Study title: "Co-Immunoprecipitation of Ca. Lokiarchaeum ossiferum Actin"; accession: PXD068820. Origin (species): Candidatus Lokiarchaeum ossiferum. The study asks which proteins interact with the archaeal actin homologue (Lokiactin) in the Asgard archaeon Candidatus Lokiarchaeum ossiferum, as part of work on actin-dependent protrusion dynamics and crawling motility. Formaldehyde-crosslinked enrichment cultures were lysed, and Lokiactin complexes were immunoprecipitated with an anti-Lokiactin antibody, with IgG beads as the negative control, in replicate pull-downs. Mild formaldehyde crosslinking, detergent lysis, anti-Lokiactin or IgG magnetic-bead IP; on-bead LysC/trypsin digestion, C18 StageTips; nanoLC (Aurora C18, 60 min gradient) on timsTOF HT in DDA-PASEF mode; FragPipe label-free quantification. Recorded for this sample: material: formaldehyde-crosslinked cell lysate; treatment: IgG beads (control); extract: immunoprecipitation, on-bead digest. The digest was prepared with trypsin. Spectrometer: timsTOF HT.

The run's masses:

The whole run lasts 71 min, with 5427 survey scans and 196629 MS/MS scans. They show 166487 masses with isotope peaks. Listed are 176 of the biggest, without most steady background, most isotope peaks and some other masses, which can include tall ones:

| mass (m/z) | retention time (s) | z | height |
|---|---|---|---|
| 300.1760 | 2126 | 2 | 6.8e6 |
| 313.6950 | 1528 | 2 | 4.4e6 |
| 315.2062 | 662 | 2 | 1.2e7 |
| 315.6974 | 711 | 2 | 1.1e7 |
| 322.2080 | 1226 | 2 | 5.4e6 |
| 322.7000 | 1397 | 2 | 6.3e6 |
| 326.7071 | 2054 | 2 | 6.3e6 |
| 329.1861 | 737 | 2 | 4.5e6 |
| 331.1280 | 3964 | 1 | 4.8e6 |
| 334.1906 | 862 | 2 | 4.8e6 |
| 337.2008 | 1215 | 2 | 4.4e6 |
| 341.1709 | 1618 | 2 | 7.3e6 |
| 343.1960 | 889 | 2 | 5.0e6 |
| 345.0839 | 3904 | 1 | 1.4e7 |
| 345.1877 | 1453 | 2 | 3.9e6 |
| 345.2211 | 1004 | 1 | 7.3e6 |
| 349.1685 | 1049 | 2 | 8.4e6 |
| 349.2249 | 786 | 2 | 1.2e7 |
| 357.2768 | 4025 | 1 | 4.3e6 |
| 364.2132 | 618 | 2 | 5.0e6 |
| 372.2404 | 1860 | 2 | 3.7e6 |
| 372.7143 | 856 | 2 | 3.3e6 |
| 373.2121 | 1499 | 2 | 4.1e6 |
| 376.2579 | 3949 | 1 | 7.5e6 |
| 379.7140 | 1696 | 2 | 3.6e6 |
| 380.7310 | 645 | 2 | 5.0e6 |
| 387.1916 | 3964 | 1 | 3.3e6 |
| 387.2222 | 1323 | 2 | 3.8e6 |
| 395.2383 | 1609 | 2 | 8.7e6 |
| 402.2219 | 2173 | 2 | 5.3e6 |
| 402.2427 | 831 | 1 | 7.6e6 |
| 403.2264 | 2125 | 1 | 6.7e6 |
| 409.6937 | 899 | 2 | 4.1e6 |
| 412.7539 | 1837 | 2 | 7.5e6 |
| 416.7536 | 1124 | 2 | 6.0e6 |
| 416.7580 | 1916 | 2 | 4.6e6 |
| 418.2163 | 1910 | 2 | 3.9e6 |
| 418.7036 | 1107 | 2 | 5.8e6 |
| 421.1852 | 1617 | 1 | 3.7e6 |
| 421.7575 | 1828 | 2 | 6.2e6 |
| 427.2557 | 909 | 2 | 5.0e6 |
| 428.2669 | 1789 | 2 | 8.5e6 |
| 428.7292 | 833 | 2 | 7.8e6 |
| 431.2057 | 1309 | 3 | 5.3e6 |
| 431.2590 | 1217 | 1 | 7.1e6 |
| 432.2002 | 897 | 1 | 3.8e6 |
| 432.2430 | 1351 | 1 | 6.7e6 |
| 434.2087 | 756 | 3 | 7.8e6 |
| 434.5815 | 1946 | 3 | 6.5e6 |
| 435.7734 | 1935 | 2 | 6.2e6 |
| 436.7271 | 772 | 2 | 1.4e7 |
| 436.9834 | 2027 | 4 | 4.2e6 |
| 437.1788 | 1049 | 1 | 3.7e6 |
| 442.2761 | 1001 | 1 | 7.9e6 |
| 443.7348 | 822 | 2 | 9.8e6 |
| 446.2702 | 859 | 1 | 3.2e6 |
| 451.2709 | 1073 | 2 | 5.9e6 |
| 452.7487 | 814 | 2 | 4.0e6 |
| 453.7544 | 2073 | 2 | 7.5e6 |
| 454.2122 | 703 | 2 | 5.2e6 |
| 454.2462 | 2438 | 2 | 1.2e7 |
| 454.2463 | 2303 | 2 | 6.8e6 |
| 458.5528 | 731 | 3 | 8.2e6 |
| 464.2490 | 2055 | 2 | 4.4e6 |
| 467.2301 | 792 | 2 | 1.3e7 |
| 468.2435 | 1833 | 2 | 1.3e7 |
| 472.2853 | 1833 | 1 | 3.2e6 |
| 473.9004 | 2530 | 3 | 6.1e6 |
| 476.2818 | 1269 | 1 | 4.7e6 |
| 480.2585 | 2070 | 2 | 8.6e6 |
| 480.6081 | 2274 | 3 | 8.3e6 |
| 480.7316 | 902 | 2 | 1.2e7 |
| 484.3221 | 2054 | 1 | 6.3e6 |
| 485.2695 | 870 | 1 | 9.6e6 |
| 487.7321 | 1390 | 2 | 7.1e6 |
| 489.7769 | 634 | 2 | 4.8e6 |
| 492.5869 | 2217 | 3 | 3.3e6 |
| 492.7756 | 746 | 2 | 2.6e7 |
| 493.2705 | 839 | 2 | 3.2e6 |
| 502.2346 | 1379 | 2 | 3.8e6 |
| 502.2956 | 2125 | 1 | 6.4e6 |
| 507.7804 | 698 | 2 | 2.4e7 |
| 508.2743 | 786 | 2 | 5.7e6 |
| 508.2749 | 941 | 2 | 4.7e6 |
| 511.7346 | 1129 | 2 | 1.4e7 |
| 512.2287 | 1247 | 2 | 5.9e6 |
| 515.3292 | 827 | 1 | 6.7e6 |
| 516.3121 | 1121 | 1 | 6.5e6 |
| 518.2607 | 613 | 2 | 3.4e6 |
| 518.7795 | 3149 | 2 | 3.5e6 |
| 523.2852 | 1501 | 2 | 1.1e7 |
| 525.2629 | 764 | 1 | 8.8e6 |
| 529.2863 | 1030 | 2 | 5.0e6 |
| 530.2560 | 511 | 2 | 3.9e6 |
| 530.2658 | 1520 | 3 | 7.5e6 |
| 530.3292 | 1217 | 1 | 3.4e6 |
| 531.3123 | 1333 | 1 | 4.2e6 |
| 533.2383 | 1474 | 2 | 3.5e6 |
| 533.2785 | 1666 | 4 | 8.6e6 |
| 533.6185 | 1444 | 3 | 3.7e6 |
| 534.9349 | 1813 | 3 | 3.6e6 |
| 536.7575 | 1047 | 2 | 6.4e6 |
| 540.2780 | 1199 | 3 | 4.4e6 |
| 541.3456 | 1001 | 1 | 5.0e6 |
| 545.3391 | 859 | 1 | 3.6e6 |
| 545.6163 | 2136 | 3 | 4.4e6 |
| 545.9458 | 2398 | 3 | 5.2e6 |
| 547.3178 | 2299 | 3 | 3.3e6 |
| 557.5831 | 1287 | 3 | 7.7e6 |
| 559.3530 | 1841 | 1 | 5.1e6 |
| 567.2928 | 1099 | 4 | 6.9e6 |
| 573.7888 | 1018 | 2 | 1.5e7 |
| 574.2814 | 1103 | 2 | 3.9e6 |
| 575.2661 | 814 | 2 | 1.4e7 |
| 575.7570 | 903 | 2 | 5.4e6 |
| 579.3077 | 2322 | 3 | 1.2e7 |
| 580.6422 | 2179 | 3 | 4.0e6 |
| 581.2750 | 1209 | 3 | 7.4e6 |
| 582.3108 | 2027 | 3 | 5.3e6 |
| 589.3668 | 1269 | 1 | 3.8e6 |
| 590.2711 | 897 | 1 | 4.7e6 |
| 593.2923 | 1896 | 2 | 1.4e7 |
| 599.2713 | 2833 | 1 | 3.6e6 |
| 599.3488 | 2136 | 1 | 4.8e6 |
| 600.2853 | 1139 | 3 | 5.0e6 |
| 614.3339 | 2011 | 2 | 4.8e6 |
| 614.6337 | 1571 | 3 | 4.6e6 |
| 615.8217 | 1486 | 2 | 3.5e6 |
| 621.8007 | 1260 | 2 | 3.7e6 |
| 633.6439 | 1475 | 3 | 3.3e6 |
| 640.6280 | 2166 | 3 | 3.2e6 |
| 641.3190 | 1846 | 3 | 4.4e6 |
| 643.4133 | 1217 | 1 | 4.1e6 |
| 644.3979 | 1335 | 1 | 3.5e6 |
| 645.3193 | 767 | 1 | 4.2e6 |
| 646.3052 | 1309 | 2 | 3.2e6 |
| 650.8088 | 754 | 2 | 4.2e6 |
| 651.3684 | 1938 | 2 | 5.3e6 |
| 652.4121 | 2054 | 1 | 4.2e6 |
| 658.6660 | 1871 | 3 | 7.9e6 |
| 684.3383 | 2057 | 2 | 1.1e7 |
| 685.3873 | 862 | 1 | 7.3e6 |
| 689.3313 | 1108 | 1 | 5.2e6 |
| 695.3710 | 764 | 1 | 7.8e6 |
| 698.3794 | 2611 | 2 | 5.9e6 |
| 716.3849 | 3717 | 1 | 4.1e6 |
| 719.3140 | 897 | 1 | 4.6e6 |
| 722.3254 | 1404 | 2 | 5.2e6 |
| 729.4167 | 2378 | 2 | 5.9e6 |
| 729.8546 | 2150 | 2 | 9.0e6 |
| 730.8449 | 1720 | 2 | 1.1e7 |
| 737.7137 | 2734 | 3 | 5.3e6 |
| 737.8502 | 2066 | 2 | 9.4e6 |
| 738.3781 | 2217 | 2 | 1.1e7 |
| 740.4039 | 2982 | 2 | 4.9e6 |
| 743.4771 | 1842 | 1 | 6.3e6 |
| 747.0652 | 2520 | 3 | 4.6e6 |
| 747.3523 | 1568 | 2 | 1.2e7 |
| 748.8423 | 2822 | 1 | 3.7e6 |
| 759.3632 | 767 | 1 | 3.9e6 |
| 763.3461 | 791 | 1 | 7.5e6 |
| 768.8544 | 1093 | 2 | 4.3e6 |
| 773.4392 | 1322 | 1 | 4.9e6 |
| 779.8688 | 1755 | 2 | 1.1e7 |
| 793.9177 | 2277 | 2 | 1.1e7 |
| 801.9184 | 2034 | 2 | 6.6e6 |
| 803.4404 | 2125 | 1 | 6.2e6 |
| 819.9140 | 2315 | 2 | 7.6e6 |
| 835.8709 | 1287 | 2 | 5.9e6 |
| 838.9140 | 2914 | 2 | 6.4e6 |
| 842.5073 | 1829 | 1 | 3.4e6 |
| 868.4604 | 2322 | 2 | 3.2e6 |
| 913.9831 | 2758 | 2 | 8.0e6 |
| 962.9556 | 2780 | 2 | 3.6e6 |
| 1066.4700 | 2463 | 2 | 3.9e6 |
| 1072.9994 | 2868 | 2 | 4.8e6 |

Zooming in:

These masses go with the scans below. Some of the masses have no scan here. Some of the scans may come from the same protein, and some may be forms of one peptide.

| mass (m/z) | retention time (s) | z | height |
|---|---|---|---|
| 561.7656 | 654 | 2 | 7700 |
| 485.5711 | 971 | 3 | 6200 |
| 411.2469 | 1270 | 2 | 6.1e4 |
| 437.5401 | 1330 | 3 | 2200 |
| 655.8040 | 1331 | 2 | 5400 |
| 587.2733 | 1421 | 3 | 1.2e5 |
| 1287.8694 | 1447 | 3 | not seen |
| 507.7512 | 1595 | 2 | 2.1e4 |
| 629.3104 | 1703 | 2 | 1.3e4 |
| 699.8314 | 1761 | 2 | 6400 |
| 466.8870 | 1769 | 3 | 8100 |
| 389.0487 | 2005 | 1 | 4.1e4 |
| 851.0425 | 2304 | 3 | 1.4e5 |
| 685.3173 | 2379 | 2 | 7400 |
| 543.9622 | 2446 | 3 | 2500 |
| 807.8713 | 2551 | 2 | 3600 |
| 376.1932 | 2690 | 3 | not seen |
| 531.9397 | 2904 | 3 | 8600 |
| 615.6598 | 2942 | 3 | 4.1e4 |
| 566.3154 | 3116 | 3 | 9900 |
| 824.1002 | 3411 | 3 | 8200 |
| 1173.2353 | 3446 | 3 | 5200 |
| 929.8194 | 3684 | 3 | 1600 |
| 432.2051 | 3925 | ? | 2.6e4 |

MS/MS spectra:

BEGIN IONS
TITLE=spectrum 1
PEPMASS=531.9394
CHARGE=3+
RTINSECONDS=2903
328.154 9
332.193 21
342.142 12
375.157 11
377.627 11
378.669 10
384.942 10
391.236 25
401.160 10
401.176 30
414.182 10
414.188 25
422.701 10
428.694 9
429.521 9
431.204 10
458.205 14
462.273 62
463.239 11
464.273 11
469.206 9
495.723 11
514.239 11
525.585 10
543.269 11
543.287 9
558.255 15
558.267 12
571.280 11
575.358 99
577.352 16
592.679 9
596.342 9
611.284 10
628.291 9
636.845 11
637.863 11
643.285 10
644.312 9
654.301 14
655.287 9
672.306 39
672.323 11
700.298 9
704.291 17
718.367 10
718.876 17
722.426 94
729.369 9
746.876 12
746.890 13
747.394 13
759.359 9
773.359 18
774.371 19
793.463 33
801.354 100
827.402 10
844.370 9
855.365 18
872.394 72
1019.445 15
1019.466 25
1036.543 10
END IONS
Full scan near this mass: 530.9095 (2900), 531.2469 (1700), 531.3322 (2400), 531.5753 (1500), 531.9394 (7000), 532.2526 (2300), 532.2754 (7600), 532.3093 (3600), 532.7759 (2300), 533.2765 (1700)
Peak annotations: y3 = 391.236; b7(2+) = 401.176; y4 = 462.273; int. FIAM = 463.239; int. YHVN = 514.239; b5 = 558.267; y5 = 575.358; y11(2+) = 636.845; a6 = 644.312; b6-H2O = 654.301; b6-NH3 = 655.287; b6 = 672.306; y12(2+) = 718.367; y6 = 722.426; y13(2+) = 746.890; y13(2+) 13C = 747.394; a7 = 773.359; y7 = 793.463; b7 = 801.354; b8-NH3 = 855.365; b8 = 872.394; b9 = 1019.466; y9 = 1036.543
Sequence: TGYHVNEAFIAMIK
Est. probability: 99%
Source protein: GTP-binding protein (NEF87_004402, A0ABY6HZ16)

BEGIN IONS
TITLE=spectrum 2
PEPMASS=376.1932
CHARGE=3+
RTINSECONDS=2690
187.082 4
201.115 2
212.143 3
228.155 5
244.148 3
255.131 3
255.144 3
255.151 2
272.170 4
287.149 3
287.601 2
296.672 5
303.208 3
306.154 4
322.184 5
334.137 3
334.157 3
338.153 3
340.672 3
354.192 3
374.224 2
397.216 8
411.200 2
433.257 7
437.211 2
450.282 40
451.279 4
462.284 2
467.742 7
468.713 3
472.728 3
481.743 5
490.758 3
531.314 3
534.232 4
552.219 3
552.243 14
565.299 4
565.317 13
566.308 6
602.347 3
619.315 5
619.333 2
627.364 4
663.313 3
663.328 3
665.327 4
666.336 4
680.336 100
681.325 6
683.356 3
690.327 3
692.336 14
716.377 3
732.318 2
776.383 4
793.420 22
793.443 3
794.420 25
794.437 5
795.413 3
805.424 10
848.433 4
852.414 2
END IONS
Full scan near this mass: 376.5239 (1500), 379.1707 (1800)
Peak annotations: y2 = 303.208; b2 = 334.157; y5(2+) = 340.672; y6(2+) = 397.216; y3-NH3 = 433.257; y3 = 450.282; y7-NH3(2+) = 481.743; int. DDFR = 534.232; y4 = 565.317; y5-NH3 = 663.313; y5 = 680.336; y6-NH3 = 776.383; y6 = 793.420
Sequence: FWIDDFRK
Est. probability: 99%
Source protein: GTP-binding protein (NEF87_004402, A0ABY6HZ16)

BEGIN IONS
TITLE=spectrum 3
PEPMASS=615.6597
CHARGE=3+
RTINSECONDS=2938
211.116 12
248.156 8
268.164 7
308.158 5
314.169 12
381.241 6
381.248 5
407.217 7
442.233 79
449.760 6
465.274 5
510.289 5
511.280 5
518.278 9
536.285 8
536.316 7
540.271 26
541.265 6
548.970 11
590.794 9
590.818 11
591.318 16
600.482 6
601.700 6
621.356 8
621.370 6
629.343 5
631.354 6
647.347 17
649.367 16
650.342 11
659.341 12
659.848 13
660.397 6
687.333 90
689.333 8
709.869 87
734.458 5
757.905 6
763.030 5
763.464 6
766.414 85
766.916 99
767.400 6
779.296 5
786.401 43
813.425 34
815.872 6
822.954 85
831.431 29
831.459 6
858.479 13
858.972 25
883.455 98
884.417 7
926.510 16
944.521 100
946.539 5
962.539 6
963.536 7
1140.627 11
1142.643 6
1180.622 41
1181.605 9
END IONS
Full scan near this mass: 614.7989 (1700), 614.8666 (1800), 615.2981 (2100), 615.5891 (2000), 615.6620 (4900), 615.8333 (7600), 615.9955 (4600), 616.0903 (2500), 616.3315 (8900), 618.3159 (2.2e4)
Peak annotations: y2 = 248.156; b3 = 314.169; y7(2+) = 442.233; b5-H2O = 510.289; y13(3+) = 511.280; y4 = 540.271; y14(3+) = 548.970; y10(2+) = 590.818; y10(2+) 13C = 591.318; b6-H2O = 647.347; y11-H2O(2+) = 650.342; y11(2+) = 659.341; y11(2+) 13C = 659.848; y5 = 687.333; y12(2+) = 709.869; y13-NH3(2+) = 757.905; y13(2+) = 766.414; y13(2+) 13C = 766.916; y6 = 786.401; y14(2+) = 822.954; b8-H2O = 831.431; y15(2+) = 858.479; y7 = 883.455; b9-H2O = 944.521; b9 = 962.539; b9 13C = 963.536; b11-H2O = 1140.627; y10 = 1180.622
Sequence: EAIITHPSLPVFYETK
Est. probability: 99%
Source protein: Metallo-beta-lactamase domain-containing protein (NEF87_001675, A0ABY6HPD5)

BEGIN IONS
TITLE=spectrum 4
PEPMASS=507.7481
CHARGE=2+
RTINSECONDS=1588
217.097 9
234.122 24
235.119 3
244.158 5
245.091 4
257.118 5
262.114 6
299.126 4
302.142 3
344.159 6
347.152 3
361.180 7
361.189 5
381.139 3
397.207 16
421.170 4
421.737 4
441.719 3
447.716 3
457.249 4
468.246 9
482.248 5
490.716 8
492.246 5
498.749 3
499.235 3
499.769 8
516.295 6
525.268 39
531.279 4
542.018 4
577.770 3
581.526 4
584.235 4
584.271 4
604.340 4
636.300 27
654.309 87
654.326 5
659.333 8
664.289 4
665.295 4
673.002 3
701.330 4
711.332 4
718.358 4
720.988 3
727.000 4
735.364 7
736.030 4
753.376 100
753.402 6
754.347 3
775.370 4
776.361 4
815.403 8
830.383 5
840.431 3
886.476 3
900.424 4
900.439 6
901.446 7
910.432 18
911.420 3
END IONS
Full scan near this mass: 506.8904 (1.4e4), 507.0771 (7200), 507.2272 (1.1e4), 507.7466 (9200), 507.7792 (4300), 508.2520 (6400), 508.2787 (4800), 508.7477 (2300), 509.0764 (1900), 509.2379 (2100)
Peak annotations: a2 = 234.122; b2-NH3 = 245.091; b2 = 262.114; b3-NH3 = 344.159; b3 = 361.189; y3 = 397.207; int. EGAY = 421.170; y8-H2O(2+) = 441.719; y4 = 468.246; parent-H2O(2+) = 498.749; parent-NH3(2+) = 499.235; y5 = 525.268; y6-H2O = 636.300; y6 = 654.309; y7-H2O = 735.364; y7 = 753.376; y8 = 900.439; y8 13C = 901.446
Sequence: NFVEGAYSK
Est. probability: 99%
Source protein: GTP-binding protein (NEF87_004402, A0ABY6HZ16)

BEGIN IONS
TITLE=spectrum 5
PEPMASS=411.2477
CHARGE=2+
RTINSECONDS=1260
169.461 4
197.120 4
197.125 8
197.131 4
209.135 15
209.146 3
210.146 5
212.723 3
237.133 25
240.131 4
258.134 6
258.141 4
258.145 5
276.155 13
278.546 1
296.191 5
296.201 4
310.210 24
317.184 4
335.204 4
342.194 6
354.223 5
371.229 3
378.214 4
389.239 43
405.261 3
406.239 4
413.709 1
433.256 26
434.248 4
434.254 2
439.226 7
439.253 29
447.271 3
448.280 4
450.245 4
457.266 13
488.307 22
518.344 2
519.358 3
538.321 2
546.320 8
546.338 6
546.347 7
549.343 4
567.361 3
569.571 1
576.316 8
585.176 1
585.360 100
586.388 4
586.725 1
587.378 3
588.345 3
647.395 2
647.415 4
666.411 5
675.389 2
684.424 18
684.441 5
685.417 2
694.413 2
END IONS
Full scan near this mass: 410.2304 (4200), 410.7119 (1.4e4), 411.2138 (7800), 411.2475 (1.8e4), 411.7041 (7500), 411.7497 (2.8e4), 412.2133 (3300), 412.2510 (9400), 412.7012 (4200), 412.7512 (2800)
Peak annotations: nothing assigned
Sequence: not identified

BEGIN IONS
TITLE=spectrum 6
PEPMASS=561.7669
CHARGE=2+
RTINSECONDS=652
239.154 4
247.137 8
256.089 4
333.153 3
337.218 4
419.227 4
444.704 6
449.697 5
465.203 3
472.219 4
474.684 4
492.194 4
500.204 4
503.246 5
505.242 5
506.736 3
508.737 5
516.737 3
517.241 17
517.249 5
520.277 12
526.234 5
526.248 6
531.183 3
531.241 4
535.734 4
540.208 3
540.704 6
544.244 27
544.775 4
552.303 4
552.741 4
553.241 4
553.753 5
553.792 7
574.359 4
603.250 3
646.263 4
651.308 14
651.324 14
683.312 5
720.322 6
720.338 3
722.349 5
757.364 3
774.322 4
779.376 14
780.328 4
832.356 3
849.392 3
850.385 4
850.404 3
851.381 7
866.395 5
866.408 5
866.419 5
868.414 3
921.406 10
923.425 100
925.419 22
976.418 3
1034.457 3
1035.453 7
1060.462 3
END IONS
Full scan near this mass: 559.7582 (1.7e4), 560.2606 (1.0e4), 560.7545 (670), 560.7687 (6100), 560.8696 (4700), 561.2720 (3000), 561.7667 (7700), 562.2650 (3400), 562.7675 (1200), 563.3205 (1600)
Peak annotations: y4 = 419.227; b5 = 472.219; y5-NH3 = 503.246; y10-H2O(2+) = 517.241; y5 = 520.277; y10(2+) = 526.248; b6 = 603.250; y6 = 651.308; b8-NH3 = 774.322; y7 = 779.376; y8-NH3 = 849.392; y8 = 866.408; y9 = 923.425; b10 = 976.418; y10-NH3 = 1034.457
Sequence: AQGSQMTSGQK
Est. probability: 99%
Source protein: Uncharacterized protein (NEF87_002918, A0ABY6HSZ6)

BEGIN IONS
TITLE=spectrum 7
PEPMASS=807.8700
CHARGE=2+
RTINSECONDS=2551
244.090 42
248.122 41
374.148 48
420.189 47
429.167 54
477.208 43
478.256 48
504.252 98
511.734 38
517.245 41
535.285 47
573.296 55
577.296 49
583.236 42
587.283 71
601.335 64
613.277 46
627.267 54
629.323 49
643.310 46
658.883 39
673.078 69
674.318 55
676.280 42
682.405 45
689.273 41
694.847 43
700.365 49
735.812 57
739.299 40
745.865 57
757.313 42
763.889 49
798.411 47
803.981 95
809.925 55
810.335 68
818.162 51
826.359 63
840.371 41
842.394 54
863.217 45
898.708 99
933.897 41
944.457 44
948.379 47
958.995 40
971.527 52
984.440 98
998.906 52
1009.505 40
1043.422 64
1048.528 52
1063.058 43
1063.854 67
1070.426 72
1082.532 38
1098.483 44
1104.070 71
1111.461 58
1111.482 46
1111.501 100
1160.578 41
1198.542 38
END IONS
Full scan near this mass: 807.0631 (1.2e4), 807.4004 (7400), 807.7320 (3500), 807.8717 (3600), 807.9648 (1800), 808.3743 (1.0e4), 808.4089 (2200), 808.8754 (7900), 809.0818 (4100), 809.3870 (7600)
Peak annotations: b4 = 504.252; b5-H2O = 587.283; b6-H2O = 674.318; y6 = 739.299; y7 = 810.335; y10 = 1111.501
Sequence: DQFITSIAC(cam)DTTDK
Est. probability: 90%
Source protein: 3-dehydrosphinganine reductase (NEF87_004994, A0ABY6I1L6)

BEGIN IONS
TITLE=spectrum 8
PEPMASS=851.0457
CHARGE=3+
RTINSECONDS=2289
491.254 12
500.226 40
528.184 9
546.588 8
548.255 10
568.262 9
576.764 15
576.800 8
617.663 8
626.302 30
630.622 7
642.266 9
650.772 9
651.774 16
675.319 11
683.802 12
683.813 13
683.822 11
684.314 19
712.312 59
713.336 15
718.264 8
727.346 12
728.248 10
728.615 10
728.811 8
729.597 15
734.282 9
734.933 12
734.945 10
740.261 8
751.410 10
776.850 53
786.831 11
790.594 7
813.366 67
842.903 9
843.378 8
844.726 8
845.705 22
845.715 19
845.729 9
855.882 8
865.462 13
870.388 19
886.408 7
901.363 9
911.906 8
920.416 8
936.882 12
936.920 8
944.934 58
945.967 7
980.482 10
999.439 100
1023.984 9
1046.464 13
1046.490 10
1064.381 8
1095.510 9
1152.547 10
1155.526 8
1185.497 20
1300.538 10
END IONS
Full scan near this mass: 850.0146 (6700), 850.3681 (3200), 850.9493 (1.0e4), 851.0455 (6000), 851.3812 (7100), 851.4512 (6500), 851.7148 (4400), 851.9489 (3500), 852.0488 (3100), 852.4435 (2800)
Peak annotations: nothing assigned
Sequence: unidentified

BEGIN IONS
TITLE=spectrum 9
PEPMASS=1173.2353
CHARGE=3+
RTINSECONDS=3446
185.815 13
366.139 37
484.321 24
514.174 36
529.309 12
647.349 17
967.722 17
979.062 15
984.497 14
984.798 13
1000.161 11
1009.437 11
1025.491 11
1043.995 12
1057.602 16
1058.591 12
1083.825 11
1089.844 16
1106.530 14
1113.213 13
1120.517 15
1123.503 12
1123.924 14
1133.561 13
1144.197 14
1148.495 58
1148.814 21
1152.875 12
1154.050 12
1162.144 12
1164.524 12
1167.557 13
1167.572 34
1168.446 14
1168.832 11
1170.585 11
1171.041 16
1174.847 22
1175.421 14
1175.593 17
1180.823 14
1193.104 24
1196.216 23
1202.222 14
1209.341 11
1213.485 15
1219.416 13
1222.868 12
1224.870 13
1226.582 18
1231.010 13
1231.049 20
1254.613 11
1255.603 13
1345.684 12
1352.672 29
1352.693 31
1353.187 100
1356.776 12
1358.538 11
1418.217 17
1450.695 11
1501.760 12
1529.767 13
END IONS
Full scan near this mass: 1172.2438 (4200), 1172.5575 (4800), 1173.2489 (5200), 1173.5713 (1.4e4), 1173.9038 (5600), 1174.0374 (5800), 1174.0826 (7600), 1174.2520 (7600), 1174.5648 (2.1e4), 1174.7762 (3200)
Peak annotations: nothing assigned
Sequence: no reliable match

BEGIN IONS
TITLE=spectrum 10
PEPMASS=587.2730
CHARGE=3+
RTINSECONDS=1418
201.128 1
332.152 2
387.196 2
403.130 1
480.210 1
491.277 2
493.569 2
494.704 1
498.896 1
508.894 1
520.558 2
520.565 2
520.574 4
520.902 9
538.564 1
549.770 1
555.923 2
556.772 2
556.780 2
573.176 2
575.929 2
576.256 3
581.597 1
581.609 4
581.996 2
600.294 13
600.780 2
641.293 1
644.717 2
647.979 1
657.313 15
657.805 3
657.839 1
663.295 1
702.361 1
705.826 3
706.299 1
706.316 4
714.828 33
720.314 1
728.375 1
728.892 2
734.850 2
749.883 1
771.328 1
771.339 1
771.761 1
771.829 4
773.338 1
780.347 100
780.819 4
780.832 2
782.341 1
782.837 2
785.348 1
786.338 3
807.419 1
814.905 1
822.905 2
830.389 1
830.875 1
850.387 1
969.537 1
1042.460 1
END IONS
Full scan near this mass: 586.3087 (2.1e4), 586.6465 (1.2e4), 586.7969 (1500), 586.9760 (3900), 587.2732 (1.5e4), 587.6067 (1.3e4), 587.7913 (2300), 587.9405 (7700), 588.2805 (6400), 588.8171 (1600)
Peak annotations: nothing assigned
Sequence: no confident match

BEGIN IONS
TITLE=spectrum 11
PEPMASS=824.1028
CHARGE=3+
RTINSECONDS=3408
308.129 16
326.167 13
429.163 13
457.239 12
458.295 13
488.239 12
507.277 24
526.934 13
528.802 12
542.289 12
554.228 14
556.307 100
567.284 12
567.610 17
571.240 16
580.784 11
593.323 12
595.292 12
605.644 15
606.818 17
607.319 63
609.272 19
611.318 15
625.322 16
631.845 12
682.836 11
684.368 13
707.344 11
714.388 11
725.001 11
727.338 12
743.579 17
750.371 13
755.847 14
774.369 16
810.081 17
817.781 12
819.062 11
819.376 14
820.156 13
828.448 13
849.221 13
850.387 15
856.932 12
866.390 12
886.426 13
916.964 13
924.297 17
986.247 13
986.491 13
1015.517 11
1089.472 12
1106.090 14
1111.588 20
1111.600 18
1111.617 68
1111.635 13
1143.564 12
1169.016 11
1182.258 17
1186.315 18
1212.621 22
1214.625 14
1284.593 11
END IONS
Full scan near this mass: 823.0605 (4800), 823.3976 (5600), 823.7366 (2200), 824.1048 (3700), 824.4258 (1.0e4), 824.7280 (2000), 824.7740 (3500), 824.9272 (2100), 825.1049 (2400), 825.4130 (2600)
Peak annotations: int. PID = 326.167; b9(2+) = 457.239; b11(2+) = 542.289; y10(2+) = 556.307; b12(2+) = 606.818; y10 = 1111.617; b12 = 1212.621
Sequence: AYLKPGDAPVAEFPIDDVNVLAR
Est. probability: 60%
Source protein: Desulfoferrodoxin ferrous iron-binding domain-containing protein (NEF87_000309, A0ABY6HNF0), if the peptide is right

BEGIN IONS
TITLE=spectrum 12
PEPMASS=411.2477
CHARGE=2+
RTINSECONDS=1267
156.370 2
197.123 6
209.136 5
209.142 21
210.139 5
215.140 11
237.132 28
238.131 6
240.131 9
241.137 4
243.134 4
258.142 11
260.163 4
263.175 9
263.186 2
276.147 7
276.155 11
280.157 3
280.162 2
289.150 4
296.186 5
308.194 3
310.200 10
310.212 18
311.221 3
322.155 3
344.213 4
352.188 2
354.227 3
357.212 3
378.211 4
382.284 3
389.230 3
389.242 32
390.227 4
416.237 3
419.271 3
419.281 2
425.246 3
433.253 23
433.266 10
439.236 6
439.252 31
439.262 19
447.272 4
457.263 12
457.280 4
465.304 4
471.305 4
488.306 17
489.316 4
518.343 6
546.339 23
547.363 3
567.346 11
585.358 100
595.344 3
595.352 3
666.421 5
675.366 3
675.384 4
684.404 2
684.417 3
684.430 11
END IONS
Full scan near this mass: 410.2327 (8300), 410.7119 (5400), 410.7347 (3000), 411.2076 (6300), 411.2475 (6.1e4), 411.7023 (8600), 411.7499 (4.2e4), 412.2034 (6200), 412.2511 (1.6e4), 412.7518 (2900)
Peak annotations: nothing assigned
Sequence: none found

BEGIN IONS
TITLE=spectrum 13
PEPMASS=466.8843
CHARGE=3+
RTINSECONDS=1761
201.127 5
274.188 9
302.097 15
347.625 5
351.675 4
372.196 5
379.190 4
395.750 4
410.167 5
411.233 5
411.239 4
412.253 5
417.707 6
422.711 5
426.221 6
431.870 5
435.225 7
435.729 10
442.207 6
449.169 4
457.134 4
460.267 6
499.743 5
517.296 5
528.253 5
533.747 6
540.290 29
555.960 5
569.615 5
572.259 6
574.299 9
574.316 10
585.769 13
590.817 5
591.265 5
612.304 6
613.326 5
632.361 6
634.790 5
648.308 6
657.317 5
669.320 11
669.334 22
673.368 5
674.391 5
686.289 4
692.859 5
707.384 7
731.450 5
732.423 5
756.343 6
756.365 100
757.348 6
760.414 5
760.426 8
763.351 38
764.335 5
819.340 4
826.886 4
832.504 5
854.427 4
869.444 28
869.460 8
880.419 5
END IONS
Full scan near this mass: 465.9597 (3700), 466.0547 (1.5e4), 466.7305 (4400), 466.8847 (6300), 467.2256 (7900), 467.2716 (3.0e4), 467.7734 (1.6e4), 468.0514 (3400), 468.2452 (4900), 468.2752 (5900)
Peak annotations: a2 = 201.127; y2 = 274.188; int. DGE = 302.097; y3 = 411.239; y7-H2O(2+) = 426.221; y7(2+) = 435.225; y8(2+) = 499.743; y9(2+) = 528.253; y4 = 540.290; y10(2+) = 585.769; y5 = 669.334; y6 = 756.365; y7 = 869.444
Sequence: DLDGEISEEHVR
Est. probability: 99%
Source protein: GTP-binding protein (NEF87_004402, A0ABY6HZ16)

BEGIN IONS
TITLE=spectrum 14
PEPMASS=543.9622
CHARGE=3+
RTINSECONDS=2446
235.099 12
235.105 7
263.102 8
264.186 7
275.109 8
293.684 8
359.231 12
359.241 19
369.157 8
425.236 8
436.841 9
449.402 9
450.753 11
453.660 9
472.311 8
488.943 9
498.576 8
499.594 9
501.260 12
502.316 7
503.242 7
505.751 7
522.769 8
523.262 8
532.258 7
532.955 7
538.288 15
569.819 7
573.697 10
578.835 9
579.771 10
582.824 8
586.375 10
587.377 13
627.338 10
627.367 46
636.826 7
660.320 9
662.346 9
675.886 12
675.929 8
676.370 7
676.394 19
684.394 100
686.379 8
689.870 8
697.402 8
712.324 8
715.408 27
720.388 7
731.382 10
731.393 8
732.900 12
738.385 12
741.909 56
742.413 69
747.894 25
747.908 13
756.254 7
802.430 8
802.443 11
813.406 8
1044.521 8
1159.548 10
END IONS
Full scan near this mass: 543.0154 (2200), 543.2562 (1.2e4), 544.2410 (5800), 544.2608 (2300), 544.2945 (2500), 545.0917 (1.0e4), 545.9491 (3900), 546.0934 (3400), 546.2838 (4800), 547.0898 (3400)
Peak annotations: a2 = 235.105; b2 = 263.102; y5(2+) = 293.684; y3 = 359.241; b9(2+) = 522.769; parent-NH3(3+) = 538.288; b10(2+) = 579.771; y5 = 586.375; y11(2+) = 627.367; y12-NH3(2+) = 675.886; y12-NH3(2+) 13C = 676.394; y12(2+) = 684.394; y6-H2O = 697.402; y6 = 715.408; b6 = 731.382; y13-H2O(2+) = 732.900; y13(2+) = 741.909; y13(2+) 13C = 742.413; y7 = 802.443; b9 = 1044.521
Sequence: FDNVRVPSENILAR
Est. probability: 99%
Source protein: Crotonobetainyl-CoA reductase (NEF87_000329, A0ABY6HN94)

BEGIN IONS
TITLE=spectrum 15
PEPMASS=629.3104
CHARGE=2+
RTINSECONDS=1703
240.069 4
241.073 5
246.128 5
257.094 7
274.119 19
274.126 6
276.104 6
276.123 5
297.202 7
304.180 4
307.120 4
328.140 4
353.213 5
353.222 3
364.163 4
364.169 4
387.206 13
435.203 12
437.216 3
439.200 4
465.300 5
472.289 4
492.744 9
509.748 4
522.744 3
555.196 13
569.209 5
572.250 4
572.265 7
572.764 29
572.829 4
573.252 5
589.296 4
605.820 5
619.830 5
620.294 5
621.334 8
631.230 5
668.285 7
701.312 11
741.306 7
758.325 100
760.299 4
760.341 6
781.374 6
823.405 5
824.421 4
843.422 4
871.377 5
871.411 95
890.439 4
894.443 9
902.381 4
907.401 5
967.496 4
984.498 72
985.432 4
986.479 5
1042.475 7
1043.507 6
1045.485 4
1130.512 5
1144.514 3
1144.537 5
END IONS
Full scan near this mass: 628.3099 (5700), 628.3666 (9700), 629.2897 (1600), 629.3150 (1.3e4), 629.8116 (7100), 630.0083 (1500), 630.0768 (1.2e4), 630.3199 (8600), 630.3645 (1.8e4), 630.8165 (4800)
Peak annotations: a2 = 246.128; b2 = 274.119; y3 = 364.163; b3 = 387.206; y4 = 435.203; int. IGEH = 437.216; y9(2+) = 492.744; y5 = 572.265; y10(2+) = 572.764; parent-H2O(2+) = 620.294; y6 = 701.312; y7-NH3 = 741.306; y7 = 758.325; b7 = 823.405; y8 = 871.411; b8 = 894.443; y9 = 984.498; y10 = 1144.514
Sequence: LC(cam)IIGEHAC(cam)GK
Est. probability: 99%
Source protein: GTP-binding protein (NEF87_004402, A0ABY6HZ16)

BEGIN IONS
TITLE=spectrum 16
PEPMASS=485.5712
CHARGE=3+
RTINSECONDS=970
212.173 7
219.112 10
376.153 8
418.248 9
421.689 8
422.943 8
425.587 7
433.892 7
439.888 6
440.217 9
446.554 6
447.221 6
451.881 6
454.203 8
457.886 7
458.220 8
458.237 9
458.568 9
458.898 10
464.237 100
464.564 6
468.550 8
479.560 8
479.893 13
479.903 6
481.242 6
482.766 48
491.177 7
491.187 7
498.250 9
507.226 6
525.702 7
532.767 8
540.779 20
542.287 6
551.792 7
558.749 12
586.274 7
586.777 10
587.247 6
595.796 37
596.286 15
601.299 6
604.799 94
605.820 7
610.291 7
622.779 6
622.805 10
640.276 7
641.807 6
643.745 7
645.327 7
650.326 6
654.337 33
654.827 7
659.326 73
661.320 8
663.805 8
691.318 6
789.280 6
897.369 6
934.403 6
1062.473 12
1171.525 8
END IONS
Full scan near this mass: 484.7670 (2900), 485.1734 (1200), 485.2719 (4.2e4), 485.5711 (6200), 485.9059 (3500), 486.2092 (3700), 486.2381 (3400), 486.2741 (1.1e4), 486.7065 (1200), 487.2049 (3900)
Peak annotations: a2 = 219.112; b3 = 376.153; y7(2+) = 418.248; parent-CH4SO(3+) = 464.237; parent-H2O(3+) = 479.560; parent-NH3(3+) = 479.893; y8(2+) = 482.766; b4 = 491.177; y10-H2O(2+) = 595.796; y10-NH3(2+) = 596.286; y10(2+) = 604.799; y11-H2O(2+) = 645.327; y11(2+) = 654.337
Sequence: M(ox)VEDEREGAFKK
Est. probability: 90%
Source protein: Metallo-beta-lactamase domain-containing protein (NEF87_001675, A0ABY6HPD5)

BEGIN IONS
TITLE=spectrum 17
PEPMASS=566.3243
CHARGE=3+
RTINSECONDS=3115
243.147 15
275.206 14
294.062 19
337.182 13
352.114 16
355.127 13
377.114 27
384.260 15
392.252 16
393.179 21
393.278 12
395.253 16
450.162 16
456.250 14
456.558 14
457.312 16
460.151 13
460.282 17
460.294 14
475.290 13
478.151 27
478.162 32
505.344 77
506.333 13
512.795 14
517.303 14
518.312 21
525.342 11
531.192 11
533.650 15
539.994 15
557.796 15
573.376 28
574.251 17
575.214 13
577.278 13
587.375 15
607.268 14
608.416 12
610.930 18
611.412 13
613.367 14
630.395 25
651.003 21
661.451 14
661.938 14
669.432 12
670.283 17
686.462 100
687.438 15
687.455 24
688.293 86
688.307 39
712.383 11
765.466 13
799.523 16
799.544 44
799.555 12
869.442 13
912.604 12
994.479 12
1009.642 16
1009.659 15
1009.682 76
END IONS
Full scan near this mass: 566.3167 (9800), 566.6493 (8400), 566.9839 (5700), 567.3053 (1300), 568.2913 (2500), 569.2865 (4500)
Peak annotations: int. NK = 243.147; y2 = 275.206; b3 = 377.114; b4-H2O = 460.151; b4 = 478.162; y9(2+) = 505.344; y5 = 573.376; b5 = 575.214; y6-NH3 = 669.432; b6-H2O = 670.283; y6 = 686.462; b6 = 688.293; y7 = 799.544; y9 = 1009.682
Sequence: NM(ox)DTPIPIILLANKK
Est. probability: 99%
Source protein: GTP-binding protein (NEF87_004402, A0ABY6HZ16)

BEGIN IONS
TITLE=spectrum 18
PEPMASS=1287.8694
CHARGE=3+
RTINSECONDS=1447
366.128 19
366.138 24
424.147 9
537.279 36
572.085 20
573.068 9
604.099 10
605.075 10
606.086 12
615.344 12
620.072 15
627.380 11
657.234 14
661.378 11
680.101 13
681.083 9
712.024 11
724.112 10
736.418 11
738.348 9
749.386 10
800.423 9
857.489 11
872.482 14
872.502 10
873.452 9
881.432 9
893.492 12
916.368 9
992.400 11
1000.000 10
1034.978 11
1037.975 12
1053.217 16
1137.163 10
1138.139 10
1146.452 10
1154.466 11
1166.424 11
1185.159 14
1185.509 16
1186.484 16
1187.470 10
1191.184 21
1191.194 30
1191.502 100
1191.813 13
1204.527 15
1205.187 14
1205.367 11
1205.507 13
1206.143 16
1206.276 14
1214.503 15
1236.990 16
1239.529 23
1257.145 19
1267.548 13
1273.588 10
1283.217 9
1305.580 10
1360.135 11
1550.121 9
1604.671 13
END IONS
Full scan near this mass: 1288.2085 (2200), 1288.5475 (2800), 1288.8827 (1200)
Peak annotations: nothing assigned
Sequence: unidentified

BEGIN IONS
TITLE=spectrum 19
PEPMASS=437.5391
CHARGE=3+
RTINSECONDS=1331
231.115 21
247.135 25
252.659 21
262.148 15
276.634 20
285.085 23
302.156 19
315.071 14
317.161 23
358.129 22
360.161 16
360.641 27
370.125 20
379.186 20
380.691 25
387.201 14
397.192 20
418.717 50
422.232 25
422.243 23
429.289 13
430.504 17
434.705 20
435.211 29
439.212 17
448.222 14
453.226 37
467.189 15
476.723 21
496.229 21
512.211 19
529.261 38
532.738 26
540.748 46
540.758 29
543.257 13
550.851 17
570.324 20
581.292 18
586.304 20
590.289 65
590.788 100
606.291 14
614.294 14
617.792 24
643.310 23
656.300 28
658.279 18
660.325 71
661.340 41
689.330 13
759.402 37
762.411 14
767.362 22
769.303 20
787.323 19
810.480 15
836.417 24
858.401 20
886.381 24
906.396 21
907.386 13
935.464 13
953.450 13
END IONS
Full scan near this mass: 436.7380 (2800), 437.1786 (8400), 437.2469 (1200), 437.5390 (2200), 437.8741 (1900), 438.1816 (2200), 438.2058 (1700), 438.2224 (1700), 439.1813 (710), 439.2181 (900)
Peak annotations: b2 = 231.115; b3 = 360.161; y7(2+) = 418.717; y4 = 422.243; y9(2+) = 540.748; y10-H2O(2+) = 581.292; y10(2+) = 590.289; y7 = 836.417
Sequence: MVEDEREGAFK
Est. probability: 98%
Source protein: Metallo-beta-lactamase domain-containing protein (NEF87_001675, A0ABY6HPD5)

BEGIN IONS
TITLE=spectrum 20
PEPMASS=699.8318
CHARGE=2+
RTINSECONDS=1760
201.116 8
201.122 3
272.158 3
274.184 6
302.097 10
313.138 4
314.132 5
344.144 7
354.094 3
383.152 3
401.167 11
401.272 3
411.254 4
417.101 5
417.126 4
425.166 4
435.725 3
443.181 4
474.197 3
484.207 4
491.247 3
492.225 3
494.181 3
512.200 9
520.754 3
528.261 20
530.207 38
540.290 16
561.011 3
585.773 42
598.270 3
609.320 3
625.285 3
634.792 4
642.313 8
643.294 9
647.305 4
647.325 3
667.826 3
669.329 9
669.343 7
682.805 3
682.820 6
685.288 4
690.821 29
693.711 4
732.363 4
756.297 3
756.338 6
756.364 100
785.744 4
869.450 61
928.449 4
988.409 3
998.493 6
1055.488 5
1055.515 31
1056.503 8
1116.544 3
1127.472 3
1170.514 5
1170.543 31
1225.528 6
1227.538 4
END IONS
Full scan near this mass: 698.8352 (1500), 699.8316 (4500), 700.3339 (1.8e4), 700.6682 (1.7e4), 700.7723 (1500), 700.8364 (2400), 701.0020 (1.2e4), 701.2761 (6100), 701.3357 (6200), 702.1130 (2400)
Same neutral mass as scan 13, at another charge and at about the same time. Recurring here: scan 13's y2, y4, y5, y6, y7, y9(2+) and y10(2+).
Peak annotations: a2 = 201.122; y2 = 274.184; int. DGE = 302.097; b3 = 344.144; b4-H2O = 383.152; b4 = 401.167; y3 = 411.254; b5-H2O = 512.200; y9(2+) = 528.261; b5 = 530.207; y4 = 540.290; y10(2+) = 585.773; b6-H2O = 625.285; y11(2+) = 642.313; b6 = 643.294; y5 = 669.329; parent-H2O(2+) = 690.821; y6 = 756.364; y7 = 869.450; b9 = 988.409; y8 = 998.493; y9 = 1055.515; y10 = 1170.543
Sequence: DLDGEISEEHVR
Est. probability: 99%
Source protein: GTP-binding protein (NEF87_004402, A0ABY6HZ16)

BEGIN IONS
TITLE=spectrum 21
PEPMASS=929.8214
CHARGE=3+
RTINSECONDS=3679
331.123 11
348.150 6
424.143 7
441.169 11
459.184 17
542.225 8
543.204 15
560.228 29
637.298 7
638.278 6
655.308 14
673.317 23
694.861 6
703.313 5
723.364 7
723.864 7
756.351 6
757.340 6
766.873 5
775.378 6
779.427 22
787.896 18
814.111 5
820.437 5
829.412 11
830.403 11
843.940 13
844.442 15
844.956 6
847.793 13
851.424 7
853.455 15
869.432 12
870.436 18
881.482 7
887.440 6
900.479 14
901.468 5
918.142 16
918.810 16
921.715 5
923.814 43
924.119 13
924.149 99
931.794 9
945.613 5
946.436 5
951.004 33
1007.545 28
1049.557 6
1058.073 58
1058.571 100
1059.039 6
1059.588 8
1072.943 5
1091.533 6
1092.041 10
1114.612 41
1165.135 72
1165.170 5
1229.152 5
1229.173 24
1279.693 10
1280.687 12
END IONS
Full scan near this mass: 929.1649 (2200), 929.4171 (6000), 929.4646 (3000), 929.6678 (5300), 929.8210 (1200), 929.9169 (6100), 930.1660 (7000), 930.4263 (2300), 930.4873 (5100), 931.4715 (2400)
Peak annotations: b3 = 331.123; b4-H2O = 441.169; b4 = 459.184; b5-H2O = 542.225; b5-NH3 = 543.204; b5 = 560.228; b6-H2O = 655.308; b6 = 673.317; y11(2+) = 694.861; y12(2+) = 723.364; y12(2+) 13C = 723.864; b7-H2O = 756.351; b7-NH3 = 757.340; y14(2+) = 843.940; y14(2+) 13C = 844.442; b8-H2O = 869.432; b8-NH3 = 870.436; b8 = 887.440; y15(2+) = 900.479; parent-H2O(3+) = 923.814; parent-NH3(3+) = 924.149; y16(2+) = 951.004; y17(2+) = 1007.545; y18-NH3(2+) = 1049.557; y18(2+) = 1058.073; y18(2+) 13C = 1058.571; y19(2+) = 1114.612; y20(2+) = 1165.135; y21(2+) = 1229.152; y22(2+) = 1279.693
Sequence: DNTQTLTLTLIQGHTPC(cam)SILIEYR
Est. probability: 90%
Source protein: Metallo-beta-lactamase domain-containing protein (NEF87_001675, A0ABY6HPD5)

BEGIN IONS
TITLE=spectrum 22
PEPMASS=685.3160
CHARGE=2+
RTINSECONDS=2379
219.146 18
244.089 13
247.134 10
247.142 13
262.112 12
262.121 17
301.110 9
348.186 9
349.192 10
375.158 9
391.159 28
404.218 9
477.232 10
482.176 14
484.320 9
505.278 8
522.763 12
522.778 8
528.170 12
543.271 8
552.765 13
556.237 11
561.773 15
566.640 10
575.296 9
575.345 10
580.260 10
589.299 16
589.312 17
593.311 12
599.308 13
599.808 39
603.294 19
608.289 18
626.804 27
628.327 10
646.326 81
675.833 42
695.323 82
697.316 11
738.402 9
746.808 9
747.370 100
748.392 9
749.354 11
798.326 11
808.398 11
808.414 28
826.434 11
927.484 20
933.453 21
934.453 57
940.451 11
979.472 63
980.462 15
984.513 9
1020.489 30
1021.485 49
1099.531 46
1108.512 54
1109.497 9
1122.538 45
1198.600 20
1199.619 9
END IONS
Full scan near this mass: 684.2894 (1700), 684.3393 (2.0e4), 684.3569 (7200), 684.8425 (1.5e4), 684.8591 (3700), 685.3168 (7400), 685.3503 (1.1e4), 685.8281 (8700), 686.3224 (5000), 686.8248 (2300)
Peak annotations: b2 = 262.121; b3 = 391.159; y4 = 505.278; y5 = 608.289; y6 = 695.323; y7 = 808.398; y9 = 979.472; y10 = 1108.512
Sequence: FNEGNISCINMK
Est. probability: 99%
Source protein: Metallo-beta-lactamase domain-containing protein (NEF87_001675, A0ABY6HPD5)

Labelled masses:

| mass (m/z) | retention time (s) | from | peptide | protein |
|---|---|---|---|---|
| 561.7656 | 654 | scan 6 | AQGSQMTSGQK | Uncharacterized protein (A0ABY6HSZ6) |
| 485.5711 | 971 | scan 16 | M(ox)VEDEREGAFKK | Metallo-beta-lactamase domain-containing protein (A0ABY6HPD5) |
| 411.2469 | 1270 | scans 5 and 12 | no label | - |
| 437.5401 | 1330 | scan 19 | MVEDEREGAFK | Metallo-beta-lactamase domain-containing protein (A0ABY6HPD5) |
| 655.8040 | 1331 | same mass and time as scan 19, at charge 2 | MVEDEREGAFK | Metallo-beta-lactamase domain-containing protein (A0ABY6HPD5) |
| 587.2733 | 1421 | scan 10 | no label | - |
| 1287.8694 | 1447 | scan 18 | no label | - |
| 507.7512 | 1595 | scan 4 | NFVEGAYSK | GTP-binding protein (A0ABY6HZ16) |
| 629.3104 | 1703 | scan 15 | LC(cam)IIGEHAC(cam)GK | GTP-binding protein (A0ABY6HZ16) |
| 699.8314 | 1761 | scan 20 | DLDGEISEEHVR | GTP-binding protein (A0ABY6HZ16) |
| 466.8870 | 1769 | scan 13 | DLDGEISEEHVR | GTP-binding protein (A0ABY6HZ16) |
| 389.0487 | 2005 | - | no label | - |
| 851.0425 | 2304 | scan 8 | no label | - |
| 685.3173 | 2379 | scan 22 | FNEGNISCINMK | Metallo-beta-lactamase domain-containing protein (A0ABY6HPD5) |
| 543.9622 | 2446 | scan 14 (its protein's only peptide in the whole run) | FDNVRVPSENILAR | Crotonobetainyl-CoA reductase (A0ABY6HN94) (rests on one peptide) |
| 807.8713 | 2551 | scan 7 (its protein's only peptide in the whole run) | DQFITSIAC(cam)DTTDK | 3-dehydrosphinganine reductase (A0ABY6I1L6) (rests on one peptide) |
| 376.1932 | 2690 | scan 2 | FWIDDFRK | GTP-binding protein (A0ABY6HZ16) |
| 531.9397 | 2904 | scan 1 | TGYHVNEAFIAMIK | GTP-binding protein (A0ABY6HZ16) |
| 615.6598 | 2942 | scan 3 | EAIITHPSLPVFYETK | Metallo-beta-lactamase domain-containing protein (A0ABY6HPD5) |
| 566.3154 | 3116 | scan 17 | NM(ox)DTPIPIILLANKK | GTP-binding protein (A0ABY6HZ16) |
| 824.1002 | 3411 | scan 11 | AYLKPGDAPVAEFPIDDVNVLAR (uncertain) | Desulfoferrodoxin ferrous iron-binding domain-containing protein (A0ABY6HNF0), if the peptide is right |
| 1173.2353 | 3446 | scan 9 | no label | - |
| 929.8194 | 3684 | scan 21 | DNTQTLTLTLIQGHTPC(cam)SILIEYR | Metallo-beta-lactamase domain-containing protein (A0ABY6HPD5) |
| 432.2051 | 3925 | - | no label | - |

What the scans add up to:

- Scans 1, 2, 4, 13, 15, 17 and 20: 6 peptides of GTP-binding protein (NEF87_004402, A0ABY6HZ16). These scans cover residues 9-19, 25-33, 105-139 and 157-170 of its 183 residues.
- Scans 3, 16, 19, 21 and 22: 5 peptides of Metallo-beta-lactamase domain-containing protein (NEF87_001675, A0ABY6HPD5). These scans cover residues 25-36, 100-111, 164-187 and 274-289 of its 312 residues.